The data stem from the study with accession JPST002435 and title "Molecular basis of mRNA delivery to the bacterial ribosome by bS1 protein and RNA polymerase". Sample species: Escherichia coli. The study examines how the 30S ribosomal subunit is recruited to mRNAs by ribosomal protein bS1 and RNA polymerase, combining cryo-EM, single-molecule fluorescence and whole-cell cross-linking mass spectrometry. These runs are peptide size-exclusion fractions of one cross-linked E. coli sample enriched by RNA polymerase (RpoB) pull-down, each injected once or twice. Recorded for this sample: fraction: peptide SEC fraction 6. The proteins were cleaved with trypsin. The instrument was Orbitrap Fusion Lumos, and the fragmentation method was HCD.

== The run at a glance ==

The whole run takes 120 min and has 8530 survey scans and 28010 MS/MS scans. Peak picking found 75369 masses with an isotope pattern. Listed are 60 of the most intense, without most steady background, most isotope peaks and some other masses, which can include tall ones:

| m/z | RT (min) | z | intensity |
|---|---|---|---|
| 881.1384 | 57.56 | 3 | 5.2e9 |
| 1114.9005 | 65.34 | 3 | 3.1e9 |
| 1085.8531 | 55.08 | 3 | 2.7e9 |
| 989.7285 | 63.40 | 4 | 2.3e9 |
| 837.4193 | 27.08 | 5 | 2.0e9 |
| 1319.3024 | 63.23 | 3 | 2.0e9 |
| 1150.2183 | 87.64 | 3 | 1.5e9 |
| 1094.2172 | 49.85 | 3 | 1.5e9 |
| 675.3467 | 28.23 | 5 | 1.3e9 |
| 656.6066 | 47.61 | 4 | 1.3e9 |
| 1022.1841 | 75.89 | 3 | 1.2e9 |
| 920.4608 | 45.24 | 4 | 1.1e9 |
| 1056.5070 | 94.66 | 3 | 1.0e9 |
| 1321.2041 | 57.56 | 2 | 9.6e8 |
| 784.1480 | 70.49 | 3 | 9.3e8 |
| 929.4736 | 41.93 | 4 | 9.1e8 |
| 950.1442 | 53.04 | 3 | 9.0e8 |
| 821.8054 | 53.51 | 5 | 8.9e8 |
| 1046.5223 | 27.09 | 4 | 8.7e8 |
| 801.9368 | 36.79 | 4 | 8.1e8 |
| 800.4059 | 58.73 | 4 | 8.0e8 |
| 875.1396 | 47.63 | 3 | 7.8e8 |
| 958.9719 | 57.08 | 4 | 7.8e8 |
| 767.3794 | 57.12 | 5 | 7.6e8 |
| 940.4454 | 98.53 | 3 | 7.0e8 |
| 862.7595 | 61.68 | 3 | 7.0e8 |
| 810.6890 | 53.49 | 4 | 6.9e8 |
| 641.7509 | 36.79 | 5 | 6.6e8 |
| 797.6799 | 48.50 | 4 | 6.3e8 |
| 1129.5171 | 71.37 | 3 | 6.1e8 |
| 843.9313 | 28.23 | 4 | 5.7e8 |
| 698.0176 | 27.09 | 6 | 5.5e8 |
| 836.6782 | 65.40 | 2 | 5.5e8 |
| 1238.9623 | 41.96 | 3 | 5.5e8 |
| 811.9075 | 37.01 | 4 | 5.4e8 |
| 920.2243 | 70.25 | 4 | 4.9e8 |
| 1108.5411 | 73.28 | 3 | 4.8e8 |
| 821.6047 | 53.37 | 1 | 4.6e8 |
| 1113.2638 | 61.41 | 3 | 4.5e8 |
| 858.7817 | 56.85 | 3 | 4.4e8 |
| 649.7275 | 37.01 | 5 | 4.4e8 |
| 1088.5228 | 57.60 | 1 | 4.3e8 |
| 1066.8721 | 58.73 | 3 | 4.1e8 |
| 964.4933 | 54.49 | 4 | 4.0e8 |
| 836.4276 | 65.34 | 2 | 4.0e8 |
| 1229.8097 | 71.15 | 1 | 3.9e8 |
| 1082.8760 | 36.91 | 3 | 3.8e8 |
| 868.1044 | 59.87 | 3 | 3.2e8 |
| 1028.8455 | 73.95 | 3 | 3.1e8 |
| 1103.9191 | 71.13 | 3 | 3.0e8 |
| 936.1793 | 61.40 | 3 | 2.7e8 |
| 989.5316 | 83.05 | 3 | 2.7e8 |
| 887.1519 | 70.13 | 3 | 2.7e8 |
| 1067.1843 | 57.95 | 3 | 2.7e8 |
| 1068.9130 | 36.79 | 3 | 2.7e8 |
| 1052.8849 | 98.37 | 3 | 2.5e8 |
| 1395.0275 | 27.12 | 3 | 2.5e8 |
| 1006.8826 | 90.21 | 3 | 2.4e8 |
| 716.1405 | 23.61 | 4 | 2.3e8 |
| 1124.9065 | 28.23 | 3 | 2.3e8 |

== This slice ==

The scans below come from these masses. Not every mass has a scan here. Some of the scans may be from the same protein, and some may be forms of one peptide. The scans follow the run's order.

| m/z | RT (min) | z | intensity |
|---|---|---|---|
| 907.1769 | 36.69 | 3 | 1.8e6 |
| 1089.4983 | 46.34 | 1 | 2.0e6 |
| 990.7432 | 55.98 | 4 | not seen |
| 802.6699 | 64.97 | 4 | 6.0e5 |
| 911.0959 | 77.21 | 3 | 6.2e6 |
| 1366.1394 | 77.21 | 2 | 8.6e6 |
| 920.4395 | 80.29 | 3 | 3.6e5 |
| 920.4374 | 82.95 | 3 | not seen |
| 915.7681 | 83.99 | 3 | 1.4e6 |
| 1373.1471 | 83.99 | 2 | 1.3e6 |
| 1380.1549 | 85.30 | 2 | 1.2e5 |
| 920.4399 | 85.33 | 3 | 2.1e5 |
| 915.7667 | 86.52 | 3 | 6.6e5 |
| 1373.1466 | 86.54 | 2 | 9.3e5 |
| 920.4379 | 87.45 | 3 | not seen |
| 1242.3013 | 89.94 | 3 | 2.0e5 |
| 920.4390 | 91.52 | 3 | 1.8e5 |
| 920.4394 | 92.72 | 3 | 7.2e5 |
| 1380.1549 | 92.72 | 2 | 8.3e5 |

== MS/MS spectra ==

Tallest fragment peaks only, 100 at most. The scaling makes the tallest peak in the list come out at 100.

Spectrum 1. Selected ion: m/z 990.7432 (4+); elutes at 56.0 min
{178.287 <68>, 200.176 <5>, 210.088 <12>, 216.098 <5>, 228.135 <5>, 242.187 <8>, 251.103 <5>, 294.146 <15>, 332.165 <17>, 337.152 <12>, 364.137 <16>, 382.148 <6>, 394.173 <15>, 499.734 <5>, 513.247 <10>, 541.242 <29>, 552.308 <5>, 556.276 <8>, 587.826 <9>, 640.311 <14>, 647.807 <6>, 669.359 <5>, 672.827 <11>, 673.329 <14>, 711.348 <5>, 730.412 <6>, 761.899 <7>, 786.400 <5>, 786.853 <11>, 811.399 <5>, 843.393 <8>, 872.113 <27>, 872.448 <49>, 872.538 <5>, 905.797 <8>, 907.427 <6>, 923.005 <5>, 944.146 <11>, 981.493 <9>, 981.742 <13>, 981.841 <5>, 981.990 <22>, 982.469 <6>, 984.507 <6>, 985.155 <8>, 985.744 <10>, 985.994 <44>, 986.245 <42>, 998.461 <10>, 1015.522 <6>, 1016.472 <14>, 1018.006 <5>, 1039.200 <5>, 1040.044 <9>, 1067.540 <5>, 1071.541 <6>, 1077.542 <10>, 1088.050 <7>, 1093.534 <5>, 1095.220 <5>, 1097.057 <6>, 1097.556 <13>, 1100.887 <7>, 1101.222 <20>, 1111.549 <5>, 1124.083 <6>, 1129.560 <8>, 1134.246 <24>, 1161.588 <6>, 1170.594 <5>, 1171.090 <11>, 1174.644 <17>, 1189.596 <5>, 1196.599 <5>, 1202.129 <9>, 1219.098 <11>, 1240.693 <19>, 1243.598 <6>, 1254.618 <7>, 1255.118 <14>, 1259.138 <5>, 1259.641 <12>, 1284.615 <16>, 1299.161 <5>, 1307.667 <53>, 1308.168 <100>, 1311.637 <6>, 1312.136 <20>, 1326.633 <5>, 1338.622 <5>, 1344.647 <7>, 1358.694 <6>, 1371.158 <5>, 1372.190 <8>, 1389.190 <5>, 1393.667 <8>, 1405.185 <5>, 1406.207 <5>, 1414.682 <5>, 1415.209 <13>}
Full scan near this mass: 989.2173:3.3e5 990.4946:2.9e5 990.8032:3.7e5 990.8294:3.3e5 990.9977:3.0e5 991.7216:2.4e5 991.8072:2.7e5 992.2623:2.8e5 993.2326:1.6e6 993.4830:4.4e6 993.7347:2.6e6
Best hit: unassigned

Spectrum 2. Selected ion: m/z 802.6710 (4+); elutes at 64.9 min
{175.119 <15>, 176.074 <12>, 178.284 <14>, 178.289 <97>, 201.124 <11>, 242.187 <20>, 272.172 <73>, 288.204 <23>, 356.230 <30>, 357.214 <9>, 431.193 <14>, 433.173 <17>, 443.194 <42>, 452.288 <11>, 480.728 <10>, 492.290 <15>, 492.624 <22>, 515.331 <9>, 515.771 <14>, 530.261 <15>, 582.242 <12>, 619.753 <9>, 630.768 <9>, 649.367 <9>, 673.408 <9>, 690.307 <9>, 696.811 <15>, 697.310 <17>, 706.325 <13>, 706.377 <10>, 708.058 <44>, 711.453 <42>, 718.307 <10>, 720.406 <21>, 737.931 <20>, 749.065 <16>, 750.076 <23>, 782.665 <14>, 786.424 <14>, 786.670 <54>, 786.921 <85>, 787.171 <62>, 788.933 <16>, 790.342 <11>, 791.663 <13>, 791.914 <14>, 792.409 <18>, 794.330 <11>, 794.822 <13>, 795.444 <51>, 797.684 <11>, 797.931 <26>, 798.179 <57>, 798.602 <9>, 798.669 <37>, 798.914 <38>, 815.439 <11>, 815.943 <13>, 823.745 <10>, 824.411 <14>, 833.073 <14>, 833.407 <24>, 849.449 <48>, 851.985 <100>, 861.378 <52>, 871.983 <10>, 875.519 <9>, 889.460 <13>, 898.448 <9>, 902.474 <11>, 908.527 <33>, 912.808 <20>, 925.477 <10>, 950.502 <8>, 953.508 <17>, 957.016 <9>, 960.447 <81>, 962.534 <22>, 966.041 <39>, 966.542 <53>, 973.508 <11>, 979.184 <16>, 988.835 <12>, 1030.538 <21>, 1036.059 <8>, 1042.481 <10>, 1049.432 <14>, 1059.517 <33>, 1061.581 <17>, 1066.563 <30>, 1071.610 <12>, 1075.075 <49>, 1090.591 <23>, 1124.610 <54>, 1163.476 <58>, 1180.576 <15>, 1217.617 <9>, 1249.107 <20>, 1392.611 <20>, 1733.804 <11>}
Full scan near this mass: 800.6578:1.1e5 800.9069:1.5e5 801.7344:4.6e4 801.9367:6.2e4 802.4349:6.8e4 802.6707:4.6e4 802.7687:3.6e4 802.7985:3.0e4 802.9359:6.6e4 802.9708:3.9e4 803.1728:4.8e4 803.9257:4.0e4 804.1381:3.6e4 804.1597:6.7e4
Best hit: M(+15.99)VEREEAVVW(+31.99)DILDEVIREHPVLLNR
Est. probability: 90%
Peaks accounted for:
- y1, 175.12
- y6++, 356.23
- b7++, 431.19
- int. VW(+31.99)D, 433.17
- b8++, 480.73
- y12+++, 492.29
- y12+++ 13C, 492.62
- y4, 515.33
- b9++, 530.26
- y11++, 673.41
- b11++, 696.81
- b11++ 13C, 697.31
- y6, 711.45
- y12++, 737.93
- y18+++, 750.08
- p-CH4SO++++, 786.67
- p-CH4SO++++ 13C, 786.92
- p-CH4SO++++ 13C2, 787.17
- b6, 790.34
- y13++, 795.44
- b20+++, 833.07
- b20+++ 13C, 833.41
- y14++, 851.99
- b7, 861.38
- b22+++, 898.45
- y15++, 908.53
- b8, 960.45
- y16++, 966.04
- y16++ 13C, 966.54
- b9-NH3, 1042.48
- b9, 1059.52
- y17-NH3++, 1066.56
- y17++, 1075.08
- y18++, 1124.61
- b19++, 1180.58
- b20++, 1249.11
- b11, 1392.61
- b14, 1733.80

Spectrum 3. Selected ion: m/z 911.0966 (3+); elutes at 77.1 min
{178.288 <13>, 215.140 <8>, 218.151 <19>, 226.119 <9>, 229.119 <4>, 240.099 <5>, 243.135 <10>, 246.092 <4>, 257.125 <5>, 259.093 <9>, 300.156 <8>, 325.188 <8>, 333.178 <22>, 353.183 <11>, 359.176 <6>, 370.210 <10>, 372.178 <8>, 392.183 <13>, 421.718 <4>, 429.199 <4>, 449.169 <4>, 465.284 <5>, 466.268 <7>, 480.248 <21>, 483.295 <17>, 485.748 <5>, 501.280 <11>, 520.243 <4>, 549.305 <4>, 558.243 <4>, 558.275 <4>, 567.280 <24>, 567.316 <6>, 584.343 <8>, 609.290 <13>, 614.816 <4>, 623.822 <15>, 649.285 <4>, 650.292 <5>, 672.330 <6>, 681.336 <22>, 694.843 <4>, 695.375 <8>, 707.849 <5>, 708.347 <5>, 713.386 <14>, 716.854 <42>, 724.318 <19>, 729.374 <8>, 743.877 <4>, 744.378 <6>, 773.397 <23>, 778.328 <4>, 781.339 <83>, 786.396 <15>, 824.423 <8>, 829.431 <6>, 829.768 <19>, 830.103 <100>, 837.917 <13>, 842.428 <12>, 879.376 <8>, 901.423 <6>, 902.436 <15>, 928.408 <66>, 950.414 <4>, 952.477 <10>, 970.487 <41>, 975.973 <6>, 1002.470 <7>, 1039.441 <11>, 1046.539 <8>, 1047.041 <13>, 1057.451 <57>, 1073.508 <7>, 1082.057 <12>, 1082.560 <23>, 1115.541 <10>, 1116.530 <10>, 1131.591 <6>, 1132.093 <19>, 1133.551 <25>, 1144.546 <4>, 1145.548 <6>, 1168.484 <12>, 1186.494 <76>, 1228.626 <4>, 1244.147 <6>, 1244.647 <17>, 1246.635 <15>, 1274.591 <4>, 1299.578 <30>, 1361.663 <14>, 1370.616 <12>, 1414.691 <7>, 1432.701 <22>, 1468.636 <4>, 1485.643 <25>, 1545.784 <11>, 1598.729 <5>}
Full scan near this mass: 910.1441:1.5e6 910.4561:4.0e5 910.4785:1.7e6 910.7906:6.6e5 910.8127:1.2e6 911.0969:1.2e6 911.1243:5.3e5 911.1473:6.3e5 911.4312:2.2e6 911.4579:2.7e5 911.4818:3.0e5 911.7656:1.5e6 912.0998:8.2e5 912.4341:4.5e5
Best hit: QQILTEEQYLDALEEFGDEFDAK
Est. probability: 99%
Peaks accounted for:
- int. LT, 215.14
- y2, 218.15
- int. LD, 229.12
- b2-NH3, 240.10
- int. LE, 243.14
- b2, 257.13
- int. EE, 259.09
- int. LDA, 300.16
- y3, 333.18
- b3-NH3, 353.18
- b3, 370.21
- int. LEE, 372.18
- int. YLD, 392.18
- int. DALE, 429.20
- int. EFGD, 449.17
- b4-H2O, 465.28
- b4-NH3, 466.27
- y4, 480.25
- b4, 483.30
- int. QYLD, 520.24
- b5-NH3, 567.32
- b5, 584.34
- y5, 609.29
- y11++, 650.29
- b6-H2O, 695.38
- b6, 713.39
- y6, 724.32
- y7, 781.34
- b7-H2O, 824.42
- b7, 842.43
- y8, 928.41
- b8-H2O, 952.48
- b8, 970.49
- y9-H2O, 1039.44
- y9, 1057.45
- b9-H2O, 1115.54
- b9-NH3, 1116.53
- b9, 1133.55
- y10-H2O, 1168.48
- y10, 1186.49
- b10-H2O, 1228.63
- b10, 1246.64
- y11, 1299.58
- b11, 1361.66
- y12, 1370.62
- b12-H2O, 1414.69
- b12, 1432.70
- y13, 1485.64
- b13, 1545.78
- y14, 1598.73
Probable second peptide in the scan: NMITGAAQMDGAILVVAATDGPMPQTR, charge 3, m/z 910.46; its peaks: b2 246.09, b3 359.18, y4 501.28, y6 729.37, y7 786.40, y8 901.42, y9 1002.47, y10 1073.51, y11 1144.55, b13 1274.59

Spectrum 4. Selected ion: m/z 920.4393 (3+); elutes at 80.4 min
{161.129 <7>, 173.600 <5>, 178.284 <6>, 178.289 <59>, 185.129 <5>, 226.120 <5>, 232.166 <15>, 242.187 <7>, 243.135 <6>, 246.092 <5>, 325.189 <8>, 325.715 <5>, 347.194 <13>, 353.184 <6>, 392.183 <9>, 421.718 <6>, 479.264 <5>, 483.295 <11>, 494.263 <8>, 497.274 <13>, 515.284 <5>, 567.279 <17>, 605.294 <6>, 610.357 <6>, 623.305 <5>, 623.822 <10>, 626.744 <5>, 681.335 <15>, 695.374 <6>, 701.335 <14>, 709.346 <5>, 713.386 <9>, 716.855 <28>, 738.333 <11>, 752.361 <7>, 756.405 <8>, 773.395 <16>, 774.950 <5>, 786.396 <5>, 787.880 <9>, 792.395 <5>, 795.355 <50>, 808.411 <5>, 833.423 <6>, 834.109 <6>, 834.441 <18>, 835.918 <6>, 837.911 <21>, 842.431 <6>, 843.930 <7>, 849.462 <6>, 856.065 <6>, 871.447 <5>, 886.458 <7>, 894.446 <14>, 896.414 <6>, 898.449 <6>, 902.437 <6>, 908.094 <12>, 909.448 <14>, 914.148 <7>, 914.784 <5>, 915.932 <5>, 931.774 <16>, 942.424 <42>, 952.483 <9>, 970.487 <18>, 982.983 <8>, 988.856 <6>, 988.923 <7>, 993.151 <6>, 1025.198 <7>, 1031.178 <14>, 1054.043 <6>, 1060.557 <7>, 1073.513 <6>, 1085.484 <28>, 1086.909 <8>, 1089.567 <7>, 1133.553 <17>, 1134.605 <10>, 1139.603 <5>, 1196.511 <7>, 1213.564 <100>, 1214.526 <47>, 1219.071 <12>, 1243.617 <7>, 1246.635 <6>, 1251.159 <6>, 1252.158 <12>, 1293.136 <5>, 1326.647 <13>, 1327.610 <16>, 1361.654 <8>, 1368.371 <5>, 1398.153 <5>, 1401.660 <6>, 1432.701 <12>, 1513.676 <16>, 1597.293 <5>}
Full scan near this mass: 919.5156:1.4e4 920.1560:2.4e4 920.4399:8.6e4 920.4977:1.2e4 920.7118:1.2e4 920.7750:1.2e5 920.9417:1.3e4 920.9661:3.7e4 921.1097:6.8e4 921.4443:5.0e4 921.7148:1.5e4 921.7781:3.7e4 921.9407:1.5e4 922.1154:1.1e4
Best hit: unassigned

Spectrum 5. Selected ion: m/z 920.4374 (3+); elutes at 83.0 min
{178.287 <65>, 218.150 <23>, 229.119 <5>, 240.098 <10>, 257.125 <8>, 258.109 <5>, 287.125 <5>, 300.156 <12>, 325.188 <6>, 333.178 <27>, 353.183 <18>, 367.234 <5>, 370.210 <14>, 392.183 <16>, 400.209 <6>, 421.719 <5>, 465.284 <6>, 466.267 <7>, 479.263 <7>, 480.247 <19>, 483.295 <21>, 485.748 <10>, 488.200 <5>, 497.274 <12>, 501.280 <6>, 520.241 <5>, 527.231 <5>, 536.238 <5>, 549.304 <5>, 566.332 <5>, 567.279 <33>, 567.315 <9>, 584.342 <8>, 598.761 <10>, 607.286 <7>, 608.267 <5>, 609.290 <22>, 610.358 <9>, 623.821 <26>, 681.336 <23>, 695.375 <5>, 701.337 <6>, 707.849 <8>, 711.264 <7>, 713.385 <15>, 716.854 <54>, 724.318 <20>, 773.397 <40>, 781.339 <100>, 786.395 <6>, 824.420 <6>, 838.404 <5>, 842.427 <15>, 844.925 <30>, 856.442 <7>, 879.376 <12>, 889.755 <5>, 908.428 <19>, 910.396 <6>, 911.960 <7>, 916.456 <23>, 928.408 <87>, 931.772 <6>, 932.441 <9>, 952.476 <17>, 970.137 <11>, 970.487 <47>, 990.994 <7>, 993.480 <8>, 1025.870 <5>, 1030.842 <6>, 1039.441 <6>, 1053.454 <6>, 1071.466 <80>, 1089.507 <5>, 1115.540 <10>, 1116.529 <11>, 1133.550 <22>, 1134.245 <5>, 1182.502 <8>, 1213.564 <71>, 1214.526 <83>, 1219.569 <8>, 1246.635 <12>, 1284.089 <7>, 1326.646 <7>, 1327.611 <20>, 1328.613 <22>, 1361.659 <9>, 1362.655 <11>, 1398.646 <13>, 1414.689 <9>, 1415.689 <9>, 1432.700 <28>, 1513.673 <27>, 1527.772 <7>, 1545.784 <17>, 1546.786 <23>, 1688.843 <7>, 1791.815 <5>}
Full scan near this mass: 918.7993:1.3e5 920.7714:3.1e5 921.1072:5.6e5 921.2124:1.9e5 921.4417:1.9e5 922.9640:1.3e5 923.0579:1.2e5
Against scan 3, this peptide measures about 28.02 Da heavier. The peaks in common include scan 3's b13, y2, y3, y4, y5, y6, y7 and y8. Shifted by that mass: that scan's y10 to 1214.53, y11 to 1327.61, y12 to 1398.65, y13 to 1513.67.
Best hit: QQILTEEQYLDALE(+14.02)E(+14.02)FGDEFDAK
Est. probability: 90%
Peaks accounted for:
- y2, 218.15
- int. LD, 229.12
- b2-NH3, 240.10
- b2, 257.13
- int. EQ, 258.11
- int. E(+14.02)E(+14.02), 287.13
- int. LDA, 300.16
- y3, 333.18
- b3-NH3, 353.18
- b3, 370.21
- int. YLD, 392.18
- int. LE(+14.02)E(+14.02), 400.21
- b4-H2O, 465.28
- b4-NH3, 466.27
- y4, 480.25
- b4, 483.30
- int. TEEQ, 488.20
- int. QYLD, 520.24
- y9-H2O++, 527.23
- y9++, 536.24
- b5-H2O, 566.33
- b5-NH3, 567.32
- b5, 584.34
- y10-H2O++, 598.76
- y5, 609.29
- b6-H2O, 695.38
- b6, 713.39
- y6, 724.32
- y7, 781.34
- b7-H2O, 824.42
- b7, 842.43
- y8-H2O, 910.40
- y8, 928.41
- b8-H2O, 952.48
- b8, 970.49
- y9-H2O, 1053.45
- y9, 1071.47
- b9-H2O, 1115.54
- b9-NH3, 1116.53
- b9, 1133.55
- y10, 1214.53
- b10, 1246.64
- y11, 1327.61
- y11 13C, 1328.61
- b11, 1361.66
- b11 13C, 1362.66
- y12, 1398.65
- b12-H2O, 1414.69
- b12-H2O 13C, 1415.69
- b12, 1432.70
- y13, 1513.67
- b13-H2O, 1527.77
- b13, 1545.78
- b13 13C, 1546.79
- b14, 1688.84

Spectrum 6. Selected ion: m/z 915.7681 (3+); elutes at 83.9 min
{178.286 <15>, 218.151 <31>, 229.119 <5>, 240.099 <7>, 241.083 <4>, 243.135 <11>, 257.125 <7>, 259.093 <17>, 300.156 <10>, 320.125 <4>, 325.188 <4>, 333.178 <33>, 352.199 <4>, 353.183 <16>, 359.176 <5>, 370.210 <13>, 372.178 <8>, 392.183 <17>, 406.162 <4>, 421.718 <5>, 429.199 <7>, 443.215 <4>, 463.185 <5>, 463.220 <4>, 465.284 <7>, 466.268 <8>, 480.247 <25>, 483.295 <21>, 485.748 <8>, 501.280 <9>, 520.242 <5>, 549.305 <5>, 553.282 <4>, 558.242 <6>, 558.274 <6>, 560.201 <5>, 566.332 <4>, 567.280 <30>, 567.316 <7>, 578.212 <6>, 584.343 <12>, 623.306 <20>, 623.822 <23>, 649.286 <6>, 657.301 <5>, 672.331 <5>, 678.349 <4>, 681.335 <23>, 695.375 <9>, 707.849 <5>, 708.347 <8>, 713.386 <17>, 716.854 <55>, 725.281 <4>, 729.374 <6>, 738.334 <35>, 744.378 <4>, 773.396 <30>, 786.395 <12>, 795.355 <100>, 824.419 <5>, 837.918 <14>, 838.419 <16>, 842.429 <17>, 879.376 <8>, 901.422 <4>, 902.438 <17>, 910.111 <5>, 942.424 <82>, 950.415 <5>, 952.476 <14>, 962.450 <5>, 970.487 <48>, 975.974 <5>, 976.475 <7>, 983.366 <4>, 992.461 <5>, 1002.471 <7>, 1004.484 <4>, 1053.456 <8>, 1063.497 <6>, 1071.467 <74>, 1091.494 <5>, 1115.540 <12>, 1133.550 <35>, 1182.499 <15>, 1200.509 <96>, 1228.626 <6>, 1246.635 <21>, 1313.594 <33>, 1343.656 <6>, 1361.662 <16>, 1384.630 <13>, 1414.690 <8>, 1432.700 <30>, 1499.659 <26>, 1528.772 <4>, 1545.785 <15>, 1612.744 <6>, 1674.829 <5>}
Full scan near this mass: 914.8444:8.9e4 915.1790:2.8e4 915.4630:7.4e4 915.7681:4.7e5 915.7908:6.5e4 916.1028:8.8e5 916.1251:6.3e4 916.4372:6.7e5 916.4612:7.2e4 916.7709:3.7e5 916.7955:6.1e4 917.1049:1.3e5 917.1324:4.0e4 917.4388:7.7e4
Against scan 5, this peptide measures about 14.01 Da lighter. Shared peaks include that scan's b10, b11, b12, b13, y2, y3, y4 and y9. Shifted by that mass: that scan's b14 to 1674.83, y10 to 1200.51, y11 to 1313.59, y12 to 1384.63, y13 to 1499.66.
Best hit: QQILTEEQYLDALEEFGDE(+14.02)FDAK
Est. probability: 90%
Peaks accounted for:
- y2, 218.15
- int. LD, 229.12
- b2-NH3, 240.10
- int. EE-H2O, 241.08
- int. LE, 243.14
- b2, 257.13
- int. EE, 259.09
- int. LDA, 300.16
- int. FGD, 320.13
- y3, 333.18
- b3-H2O, 352.20
- b3-NH3, 353.18
- b3, 370.21
- int. LEE, 372.18
- int. YLD, 392.18
- int. EEF, 406.16
- int. DALE, 429.20
- int. ALEE, 443.22
- int. EEFG, 463.19
- y4-NH3, 463.22
- b4-H2O, 465.28
- b4-NH3, 466.27
- y4, 480.25
- b4, 483.30
- int. QYLD, 520.24
- b5-H2O, 566.33
- b5-NH3, 567.32
- b5, 584.34
- y5, 623.31
- y11++, 657.30
- b6-H2O, 695.38
- b6, 713.39
- y6, 738.33
- y7, 795.36
- b7-H2O, 824.42
- b7, 842.43
- y8, 942.42
- b8-H2O, 952.48
- b8, 970.49
- y9-H2O, 1053.46
- y9, 1071.47
- b9-H2O, 1115.54
- b9, 1133.55
- y10-H2O, 1182.50
- y10, 1200.51
- b10-H2O, 1228.63
- b10, 1246.64
- y11, 1313.59
- b11-H2O, 1343.66
- b11, 1361.66
- y12, 1384.63
- b12-H2O, 1414.69
- b12, 1432.70
- y13, 1499.66
- b13-NH3, 1528.77
- b13, 1545.79
- y14, 1612.74
- b14, 1674.83

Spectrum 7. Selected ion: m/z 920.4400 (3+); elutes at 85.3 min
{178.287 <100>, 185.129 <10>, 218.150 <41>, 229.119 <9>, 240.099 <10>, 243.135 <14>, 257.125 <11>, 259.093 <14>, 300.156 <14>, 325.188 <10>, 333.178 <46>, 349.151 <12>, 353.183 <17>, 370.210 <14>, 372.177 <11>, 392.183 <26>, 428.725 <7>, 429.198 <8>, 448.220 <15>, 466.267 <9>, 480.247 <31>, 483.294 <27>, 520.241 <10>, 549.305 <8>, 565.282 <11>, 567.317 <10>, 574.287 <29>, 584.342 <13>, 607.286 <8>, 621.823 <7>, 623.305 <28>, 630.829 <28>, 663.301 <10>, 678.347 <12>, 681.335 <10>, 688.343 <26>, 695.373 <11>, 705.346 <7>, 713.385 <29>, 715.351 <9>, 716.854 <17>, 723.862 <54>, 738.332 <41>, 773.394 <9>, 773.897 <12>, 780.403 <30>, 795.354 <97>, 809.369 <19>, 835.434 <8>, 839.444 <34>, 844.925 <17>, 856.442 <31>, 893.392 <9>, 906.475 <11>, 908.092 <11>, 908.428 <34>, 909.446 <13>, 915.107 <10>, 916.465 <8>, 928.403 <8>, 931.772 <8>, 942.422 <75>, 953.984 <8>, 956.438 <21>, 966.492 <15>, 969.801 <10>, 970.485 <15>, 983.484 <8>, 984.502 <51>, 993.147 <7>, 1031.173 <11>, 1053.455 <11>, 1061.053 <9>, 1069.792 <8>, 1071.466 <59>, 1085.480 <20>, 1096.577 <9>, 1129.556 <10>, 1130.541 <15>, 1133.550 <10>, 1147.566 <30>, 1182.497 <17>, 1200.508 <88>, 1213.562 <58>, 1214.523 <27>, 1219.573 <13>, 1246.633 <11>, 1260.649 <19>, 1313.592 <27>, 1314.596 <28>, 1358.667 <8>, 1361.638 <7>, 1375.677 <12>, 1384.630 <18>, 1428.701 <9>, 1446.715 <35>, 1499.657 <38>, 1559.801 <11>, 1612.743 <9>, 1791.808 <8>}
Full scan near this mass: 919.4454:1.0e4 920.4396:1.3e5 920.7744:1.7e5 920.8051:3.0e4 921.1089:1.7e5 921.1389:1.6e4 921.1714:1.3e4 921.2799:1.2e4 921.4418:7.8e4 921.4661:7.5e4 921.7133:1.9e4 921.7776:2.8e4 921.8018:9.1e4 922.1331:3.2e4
The same precursor as scan 5, but 2 min later. A modification may sit on another residue here, which would move the fragments between the two sites. Recurring here: that scan's b3, b4, b5, b6, y2, y3, y4 and y9.
Best hit: QQILTEE(+14.02)QYLDALEEFGDE(+14.02)FDAK
Est. probability: 90%
Peaks accounted for:
- int. AL, 185.13
- y2, 218.15
- int. LD, 229.12
- b2-NH3, 240.10
- int. LE, 243.14
- b2, 257.13
- int. EE, 259.09
- int. LDA, 300.16
- y3, 333.18
- b3-NH3, 353.18
- b3, 370.21
- int. LEE, 372.18
- int. YLD, 392.18
- int. DALE, 429.20
- b4-NH3, 466.27
- y4, 480.25
- b4, 483.29
- int. QYLD, 520.24
- b5-NH3, 567.32
- b5, 584.34
- y5, 623.31
- b6-H2O, 695.37
- b6, 713.39
- y6, 738.33
- y7, 795.35
- b7, 856.44
- y8, 942.42
- b8-H2O, 966.49
- b8, 984.50
- y9-H2O, 1053.46
- y9, 1071.47
- b9-H2O, 1129.56
- b9-NH3, 1130.54
- b9, 1147.57
- y10-H2O, 1182.50
- y10, 1200.51
- b10, 1260.65
- y11, 1313.59
- y11 13C, 1314.60
- b11, 1375.68
- y12, 1384.63
- b12-H2O, 1428.70
- b12, 1446.72
- y13, 1499.66
- b13, 1559.80
- y14, 1612.74

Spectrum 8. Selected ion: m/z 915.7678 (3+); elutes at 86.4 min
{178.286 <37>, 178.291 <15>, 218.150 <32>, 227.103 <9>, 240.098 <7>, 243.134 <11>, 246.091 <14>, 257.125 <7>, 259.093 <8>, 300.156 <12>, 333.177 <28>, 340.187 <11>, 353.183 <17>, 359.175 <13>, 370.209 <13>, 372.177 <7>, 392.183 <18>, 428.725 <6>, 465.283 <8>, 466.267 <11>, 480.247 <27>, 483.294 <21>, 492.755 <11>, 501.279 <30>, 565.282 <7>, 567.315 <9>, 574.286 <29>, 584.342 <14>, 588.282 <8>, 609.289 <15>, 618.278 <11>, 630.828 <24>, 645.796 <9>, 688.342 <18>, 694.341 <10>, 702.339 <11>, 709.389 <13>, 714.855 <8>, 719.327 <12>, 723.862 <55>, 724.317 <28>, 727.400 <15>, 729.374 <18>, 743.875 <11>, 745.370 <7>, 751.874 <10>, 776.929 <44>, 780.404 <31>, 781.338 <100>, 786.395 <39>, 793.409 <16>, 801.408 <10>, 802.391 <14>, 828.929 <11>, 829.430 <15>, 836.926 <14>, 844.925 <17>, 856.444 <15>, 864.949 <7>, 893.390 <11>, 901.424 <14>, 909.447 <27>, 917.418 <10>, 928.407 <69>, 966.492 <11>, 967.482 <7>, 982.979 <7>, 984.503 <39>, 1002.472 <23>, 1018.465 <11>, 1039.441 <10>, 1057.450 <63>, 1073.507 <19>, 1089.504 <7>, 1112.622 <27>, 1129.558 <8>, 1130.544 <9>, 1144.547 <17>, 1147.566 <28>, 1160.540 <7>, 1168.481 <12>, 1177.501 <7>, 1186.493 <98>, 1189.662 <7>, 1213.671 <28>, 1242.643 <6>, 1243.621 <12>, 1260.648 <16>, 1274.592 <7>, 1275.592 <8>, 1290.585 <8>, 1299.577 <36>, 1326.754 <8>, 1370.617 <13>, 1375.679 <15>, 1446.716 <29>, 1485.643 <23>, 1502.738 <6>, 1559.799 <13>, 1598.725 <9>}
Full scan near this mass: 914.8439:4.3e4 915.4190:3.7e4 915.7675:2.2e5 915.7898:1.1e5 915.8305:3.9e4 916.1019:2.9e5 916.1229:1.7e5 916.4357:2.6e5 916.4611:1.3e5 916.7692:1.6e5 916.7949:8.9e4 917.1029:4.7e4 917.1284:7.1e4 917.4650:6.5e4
Same precursor as scan 6, but 2 min later. A modification may sit on another residue here, which would move the fragments between the two sites. The peaks in common include that scan's b2, b3, b4, b5, y2, y3 and y4.
Best hit: QQILTE(+14.02)EQYLDALEEFGDEFDAK
Est. probability: 90%
Peaks accounted for:
- y2, 218.15
- b2-NH3, 240.10
- int. LE, 243.13
- b2, 257.13
- int. EE, 259.09
- int. LDA, 300.16
- y3, 333.18
- b3-NH3, 353.18
- b3, 370.21
- int. LEE, 372.18
- int. YLD, 392.18
- b4-H2O, 465.28
- b4-NH3, 466.27
- y4, 480.25
- b4, 483.29
- b5-NH3, 567.32
- b5, 584.34
- y5, 609.29
- b6-H2O, 709.39
- y6, 724.32
- b6, 727.40
- y7, 781.34
- b7, 856.44
- y8, 928.41
- b8-H2O, 966.49
- b8-NH3, 967.48
- b8, 984.50
- y9-H2O, 1039.44
- y9, 1057.45
- b9-H2O, 1129.56
- b9-NH3, 1130.54
- b9, 1147.57
- y10-H2O, 1168.48
- y10, 1186.49
- b10-H2O, 1242.64
- b10-NH3, 1243.62
- b10, 1260.65
- y11, 1299.58
- y12, 1370.62
- b11, 1375.68
- b12, 1446.72
- y13, 1485.64
- b13, 1559.80
- y14, 1598.73

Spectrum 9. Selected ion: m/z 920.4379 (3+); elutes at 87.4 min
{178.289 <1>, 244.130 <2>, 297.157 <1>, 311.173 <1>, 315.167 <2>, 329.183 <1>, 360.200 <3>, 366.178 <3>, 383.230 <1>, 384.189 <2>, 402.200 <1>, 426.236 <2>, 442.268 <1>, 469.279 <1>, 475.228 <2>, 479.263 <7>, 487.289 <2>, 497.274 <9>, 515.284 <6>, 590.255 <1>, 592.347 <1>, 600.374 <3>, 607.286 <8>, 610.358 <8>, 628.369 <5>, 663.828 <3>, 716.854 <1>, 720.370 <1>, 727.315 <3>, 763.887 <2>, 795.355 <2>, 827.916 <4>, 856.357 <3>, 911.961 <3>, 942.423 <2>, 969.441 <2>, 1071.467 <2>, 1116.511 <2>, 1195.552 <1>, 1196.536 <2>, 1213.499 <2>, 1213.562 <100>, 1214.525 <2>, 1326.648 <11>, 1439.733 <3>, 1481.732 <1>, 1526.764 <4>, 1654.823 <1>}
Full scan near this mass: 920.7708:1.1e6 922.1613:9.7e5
Best hit: QQILTEEQYLDALE(+14.02)EFGDE(+14.02)FDAK
Est. probability: 20%
Alternatives: QQILTEEQYLDALE(+14.02)EFGDEFD(+14.02)AK 10%; QQILTEEQYLDALE(+14.02)EFGD(+14.02)EFDAK 10%
Too few site-determining ions to place the modification firmly.
Peaks accounted for (best match):
- y3-H2O, 315.17
- y7, 795.36
- y8, 942.42
- y9, 1071.47
- y20++, 1195.55
- y10, 1214.53

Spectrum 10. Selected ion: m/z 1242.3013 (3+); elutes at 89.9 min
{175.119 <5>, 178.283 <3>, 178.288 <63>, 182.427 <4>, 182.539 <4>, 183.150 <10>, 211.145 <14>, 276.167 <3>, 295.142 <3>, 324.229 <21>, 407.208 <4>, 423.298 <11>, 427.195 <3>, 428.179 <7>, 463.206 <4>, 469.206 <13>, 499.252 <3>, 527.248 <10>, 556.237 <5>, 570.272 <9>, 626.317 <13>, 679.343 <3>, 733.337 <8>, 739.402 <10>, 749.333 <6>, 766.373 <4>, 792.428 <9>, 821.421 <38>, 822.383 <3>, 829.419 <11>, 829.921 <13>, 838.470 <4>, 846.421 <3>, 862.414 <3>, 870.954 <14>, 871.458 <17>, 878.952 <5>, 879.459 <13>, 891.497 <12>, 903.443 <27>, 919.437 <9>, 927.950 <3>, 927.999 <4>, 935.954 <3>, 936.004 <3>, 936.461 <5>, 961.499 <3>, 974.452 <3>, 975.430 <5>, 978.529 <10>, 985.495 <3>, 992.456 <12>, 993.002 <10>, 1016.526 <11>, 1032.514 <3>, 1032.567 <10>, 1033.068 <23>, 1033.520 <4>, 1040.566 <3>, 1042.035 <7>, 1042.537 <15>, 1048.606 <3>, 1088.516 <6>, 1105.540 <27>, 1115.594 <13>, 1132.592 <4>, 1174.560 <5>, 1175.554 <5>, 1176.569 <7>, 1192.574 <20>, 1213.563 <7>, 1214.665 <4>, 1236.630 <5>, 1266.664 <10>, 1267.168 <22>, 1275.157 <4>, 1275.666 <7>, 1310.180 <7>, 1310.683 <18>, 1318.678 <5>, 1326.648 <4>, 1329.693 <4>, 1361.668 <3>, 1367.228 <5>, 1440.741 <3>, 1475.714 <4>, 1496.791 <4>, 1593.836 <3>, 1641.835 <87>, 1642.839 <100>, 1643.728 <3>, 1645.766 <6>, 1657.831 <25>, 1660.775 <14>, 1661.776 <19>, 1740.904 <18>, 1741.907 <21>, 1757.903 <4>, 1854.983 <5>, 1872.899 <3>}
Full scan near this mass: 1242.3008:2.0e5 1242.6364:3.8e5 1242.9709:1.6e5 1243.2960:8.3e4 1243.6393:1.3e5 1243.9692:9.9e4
Best hit: ALM(+15.99)MSTNNILSPANGEPIIVPSQDVVLGLYYMTR selected as M+1
Est. probability: 55%
Alternatives: ALMM(+15.99)STNNILSPAN(+0.98)GEPIIVPSQDVVLGLYYMTR 15%; ALM(+15.99)MSTNNILSPAN(+0.98)GEPIIVPSQDVVLGLYYMTR 10%
Peaks accounted for (best match):
- y1, 175.12
- y2, 276.17
- int. PII, 324.23
- y3, 407.21
- int. PIIV, 423.30
- int. PSQD, 428.18
- b4, 463.21
- int. PANGE, 469.21
- int. PSQDV, 527.25
- y4, 570.27
- int. PSQDVV, 626.32
- y5, 733.34
- y14++, 821.42
- y6, 846.42
- y15++, 870.95
- y15++ 13C, 871.46
- y7, 903.44
- b9-H2O, 974.45
- b9-NH3, 975.43
- b9, 992.46
- y8, 1016.53
- y18++, 1032.57
- y18++ 13C, 1033.07
- b10-NH3, 1088.52
- b10, 1105.54
- y9, 1115.59
- b11-H2O, 1174.56
- b11-NH3, 1175.55
- b11, 1192.57
- y10, 1214.67
- y23++, 1266.66
- y23++ 13C, 1267.17
- y24++, 1310.18
- y24++ 13C, 1310.68
- y11, 1329.69
- y14, 1641.84
- y14 13C, 1642.84
- b16, 1660.78
- b16 13C, 1661.78
- y15, 1740.90
- y15 13C, 1741.91

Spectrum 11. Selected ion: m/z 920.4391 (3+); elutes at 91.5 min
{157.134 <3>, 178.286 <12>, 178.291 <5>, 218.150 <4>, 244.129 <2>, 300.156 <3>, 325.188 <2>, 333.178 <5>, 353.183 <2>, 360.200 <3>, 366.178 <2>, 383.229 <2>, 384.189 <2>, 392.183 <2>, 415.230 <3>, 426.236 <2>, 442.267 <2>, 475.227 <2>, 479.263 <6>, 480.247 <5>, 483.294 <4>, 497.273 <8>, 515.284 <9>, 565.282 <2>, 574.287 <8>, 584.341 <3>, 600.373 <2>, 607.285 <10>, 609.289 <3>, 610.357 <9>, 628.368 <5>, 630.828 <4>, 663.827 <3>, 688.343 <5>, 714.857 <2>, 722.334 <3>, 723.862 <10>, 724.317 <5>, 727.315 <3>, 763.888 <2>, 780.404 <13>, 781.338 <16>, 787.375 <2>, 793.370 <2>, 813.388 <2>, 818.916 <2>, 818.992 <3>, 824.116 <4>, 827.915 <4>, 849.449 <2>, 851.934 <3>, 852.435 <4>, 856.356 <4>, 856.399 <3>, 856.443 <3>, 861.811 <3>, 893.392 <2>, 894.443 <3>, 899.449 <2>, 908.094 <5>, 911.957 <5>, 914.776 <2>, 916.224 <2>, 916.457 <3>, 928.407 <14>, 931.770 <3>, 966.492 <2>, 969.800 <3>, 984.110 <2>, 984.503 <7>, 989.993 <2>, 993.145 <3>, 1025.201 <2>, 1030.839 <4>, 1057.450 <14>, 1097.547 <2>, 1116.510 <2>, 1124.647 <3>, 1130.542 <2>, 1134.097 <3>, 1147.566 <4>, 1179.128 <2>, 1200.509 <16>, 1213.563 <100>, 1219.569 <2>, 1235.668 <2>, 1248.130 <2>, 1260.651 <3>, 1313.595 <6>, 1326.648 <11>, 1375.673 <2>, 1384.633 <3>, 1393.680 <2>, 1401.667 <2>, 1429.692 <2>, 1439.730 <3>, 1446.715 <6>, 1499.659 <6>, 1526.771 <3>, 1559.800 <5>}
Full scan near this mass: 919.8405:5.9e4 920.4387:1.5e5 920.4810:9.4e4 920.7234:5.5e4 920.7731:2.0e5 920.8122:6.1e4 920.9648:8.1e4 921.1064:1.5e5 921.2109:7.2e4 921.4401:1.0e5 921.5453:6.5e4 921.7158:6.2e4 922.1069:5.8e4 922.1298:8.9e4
Best hit: QQILTE(+14.02)EQYLDALE(+14.02)EFGDEFDAK
Est. probability: 45%
Alternatives: QQILTEE(+14.02)QYLDALE(+14.02)EFGDEFDAK 45%
Too few site-determining ions to place the modification firmly.
Peaks accounted for (best match):
- y2, 218.15
- int. LDA, 300.16
- y3, 333.18
- b3-NH3, 353.18
- int. YLD, 392.18
- y4, 480.25
- b4, 483.29
- b5, 584.34
- y5, 609.29
- y6, 724.32
- y7, 781.34
- b7, 856.44
- y8, 928.41
- b8-H2O, 966.49
- b8, 984.50
- y9, 1057.45
- b9-NH3, 1130.54
- b9, 1147.57
- y10, 1200.51
- b10, 1260.65
- y11, 1313.60
- b11, 1375.67
- y12, 1384.63
- b12-NH3, 1429.69
- b12, 1446.72
- y13, 1499.66
- b13, 1559.80

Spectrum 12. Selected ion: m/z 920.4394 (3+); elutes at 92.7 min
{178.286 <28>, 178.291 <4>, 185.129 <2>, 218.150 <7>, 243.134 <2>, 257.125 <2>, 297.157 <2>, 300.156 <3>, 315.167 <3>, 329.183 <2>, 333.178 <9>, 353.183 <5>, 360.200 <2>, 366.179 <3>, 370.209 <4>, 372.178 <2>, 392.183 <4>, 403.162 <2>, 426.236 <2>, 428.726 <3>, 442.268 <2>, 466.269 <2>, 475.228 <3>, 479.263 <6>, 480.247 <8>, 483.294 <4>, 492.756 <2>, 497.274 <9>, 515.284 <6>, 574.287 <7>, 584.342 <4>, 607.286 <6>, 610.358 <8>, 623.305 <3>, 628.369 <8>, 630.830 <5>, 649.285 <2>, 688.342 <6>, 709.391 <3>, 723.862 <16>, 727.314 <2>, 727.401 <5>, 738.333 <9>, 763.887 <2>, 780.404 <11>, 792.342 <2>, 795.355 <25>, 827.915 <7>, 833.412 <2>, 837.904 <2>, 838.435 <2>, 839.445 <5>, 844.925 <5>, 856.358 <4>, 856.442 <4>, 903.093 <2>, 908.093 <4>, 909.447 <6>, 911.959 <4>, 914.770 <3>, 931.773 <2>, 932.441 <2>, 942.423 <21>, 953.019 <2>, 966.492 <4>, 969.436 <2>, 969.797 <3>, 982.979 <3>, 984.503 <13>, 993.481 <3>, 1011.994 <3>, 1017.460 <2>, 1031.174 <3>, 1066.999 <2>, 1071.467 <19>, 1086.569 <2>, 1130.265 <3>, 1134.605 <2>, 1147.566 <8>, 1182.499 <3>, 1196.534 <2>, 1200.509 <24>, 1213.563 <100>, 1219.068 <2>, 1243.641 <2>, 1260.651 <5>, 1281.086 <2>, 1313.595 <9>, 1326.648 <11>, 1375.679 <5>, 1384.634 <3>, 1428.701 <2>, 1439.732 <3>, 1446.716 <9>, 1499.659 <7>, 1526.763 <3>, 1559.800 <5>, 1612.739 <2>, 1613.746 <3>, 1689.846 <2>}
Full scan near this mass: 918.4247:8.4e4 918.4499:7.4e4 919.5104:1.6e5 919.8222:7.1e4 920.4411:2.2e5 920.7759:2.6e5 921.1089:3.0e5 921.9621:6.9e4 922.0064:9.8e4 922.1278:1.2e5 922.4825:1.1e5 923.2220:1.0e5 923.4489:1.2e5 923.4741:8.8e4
The same precursor as scan 7, but 7 min later. A modification may sit on another residue here, which would move the fragments between the two sites. The peaks in common include that scan's y7, y8, y9, y10, y11, y12, y13 and y14.
Best hit: QQILTE(+14.02)EQYLDALEEFGDE(+14.02)FDAK
Est. probability: 85%
Peaks accounted for:
- y2, 218.15
- b2, 257.13
- int. LDA, 300.16
- y3-H2O, 315.17
- y3, 333.18
- b3-NH3, 353.18
- b3, 370.21
- int. LEE, 372.18
- int. YLD, 392.18
- b4-NH3, 466.27
- y4, 480.25
- b4, 483.29
- b5, 584.34
- y5, 623.31
- b6-H2O, 709.39
- b6, 727.40
- y6, 738.33
- y7, 795.36
- b7-H2O, 838.44
- b7, 856.44
- p-NH3+++, 914.77
- y8, 942.42
- b8-H2O, 966.49
- b8, 984.50
- y9, 1071.47
- b9, 1147.57
- y10-H2O, 1182.50
- y10, 1200.51
- b10, 1260.65
- y11, 1313.60
- b11, 1375.68
- y12, 1384.63
- b12-H2O, 1428.70
- b12, 1446.72
- y13, 1499.66
- b13, 1559.80
- y14, 1612.74
- y14 13C, 1613.75

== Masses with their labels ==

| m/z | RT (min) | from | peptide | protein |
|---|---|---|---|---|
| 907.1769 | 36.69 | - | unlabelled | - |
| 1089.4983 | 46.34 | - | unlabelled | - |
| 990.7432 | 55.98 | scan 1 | unlabelled | - |
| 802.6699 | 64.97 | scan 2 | M(+15.99)VEREEAVVW(+31.99)DILDEVIREHPVLLNR | rpoC |
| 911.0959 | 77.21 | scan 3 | QQILTEEQYLDALEEFGDEFDAK | rpoC |
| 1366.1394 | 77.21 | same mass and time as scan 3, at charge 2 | QQILTEEQYLDALEEFGDEFDAK | rpoC |
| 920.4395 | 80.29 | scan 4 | unlabelled | - |
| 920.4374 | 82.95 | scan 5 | QQILTEEQYLDALE(+14.02)E(+14.02)FGDEFDAK | rpoC |
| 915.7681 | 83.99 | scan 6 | QQILTEEQYLDALEEFGDE(+14.02)FDAK | rpoC |
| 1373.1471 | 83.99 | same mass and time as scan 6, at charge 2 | QQILTEEQYLDALEEFGDE(+14.02)FDAK | rpoC |
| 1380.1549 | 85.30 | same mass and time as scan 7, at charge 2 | QQILTEE(+14.02)QYLDALEEFGDE(+14.02)FDAK | rpoC |
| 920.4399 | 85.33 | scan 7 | QQILTEE(+14.02)QYLDALEEFGDE(+14.02)FDAK | rpoC |
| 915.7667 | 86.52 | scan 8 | QQILTE(+14.02)EQYLDALEEFGDEFDAK | rpoC |
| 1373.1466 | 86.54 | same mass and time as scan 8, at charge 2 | QQILTE(+14.02)EQYLDALEEFGDEFDAK | rpoC |
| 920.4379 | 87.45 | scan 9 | QQILTEEQYLDALE(+14.02)EFGDE(+14.02)FDAK (only a guess) | rpoC, if the peptide is right |
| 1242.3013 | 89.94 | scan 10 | ALM(+15.99)MSTNNILSPANGEPIIVPSQDVVLGLYYMTR selected as M+1 (modification uncertain) | rpoC |
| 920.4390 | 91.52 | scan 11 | QQILTE(+14.02)EQYLDALE(+14.02)EFGDEFDAK (site uncertain) | rpoC |
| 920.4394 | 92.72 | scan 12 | QQILTE(+14.02)EQYLDALEEFGDE(+14.02)FDAK | rpoC |
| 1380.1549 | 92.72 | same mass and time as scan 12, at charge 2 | QQILTE(+14.02)EQYLDALEEFGDE(+14.02)FDAK | rpoC |

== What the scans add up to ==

- Scans 2, 3, 5, 6, 7, 8, 10, 11 and 12: 3 peptides of DNA-directed RNA polymerase subunit beta' (rpoC, P0A8T8). These scans cover residues 157-179, 400-425 and 482-515 of its 1407 residues. Scan 9 may belong here too.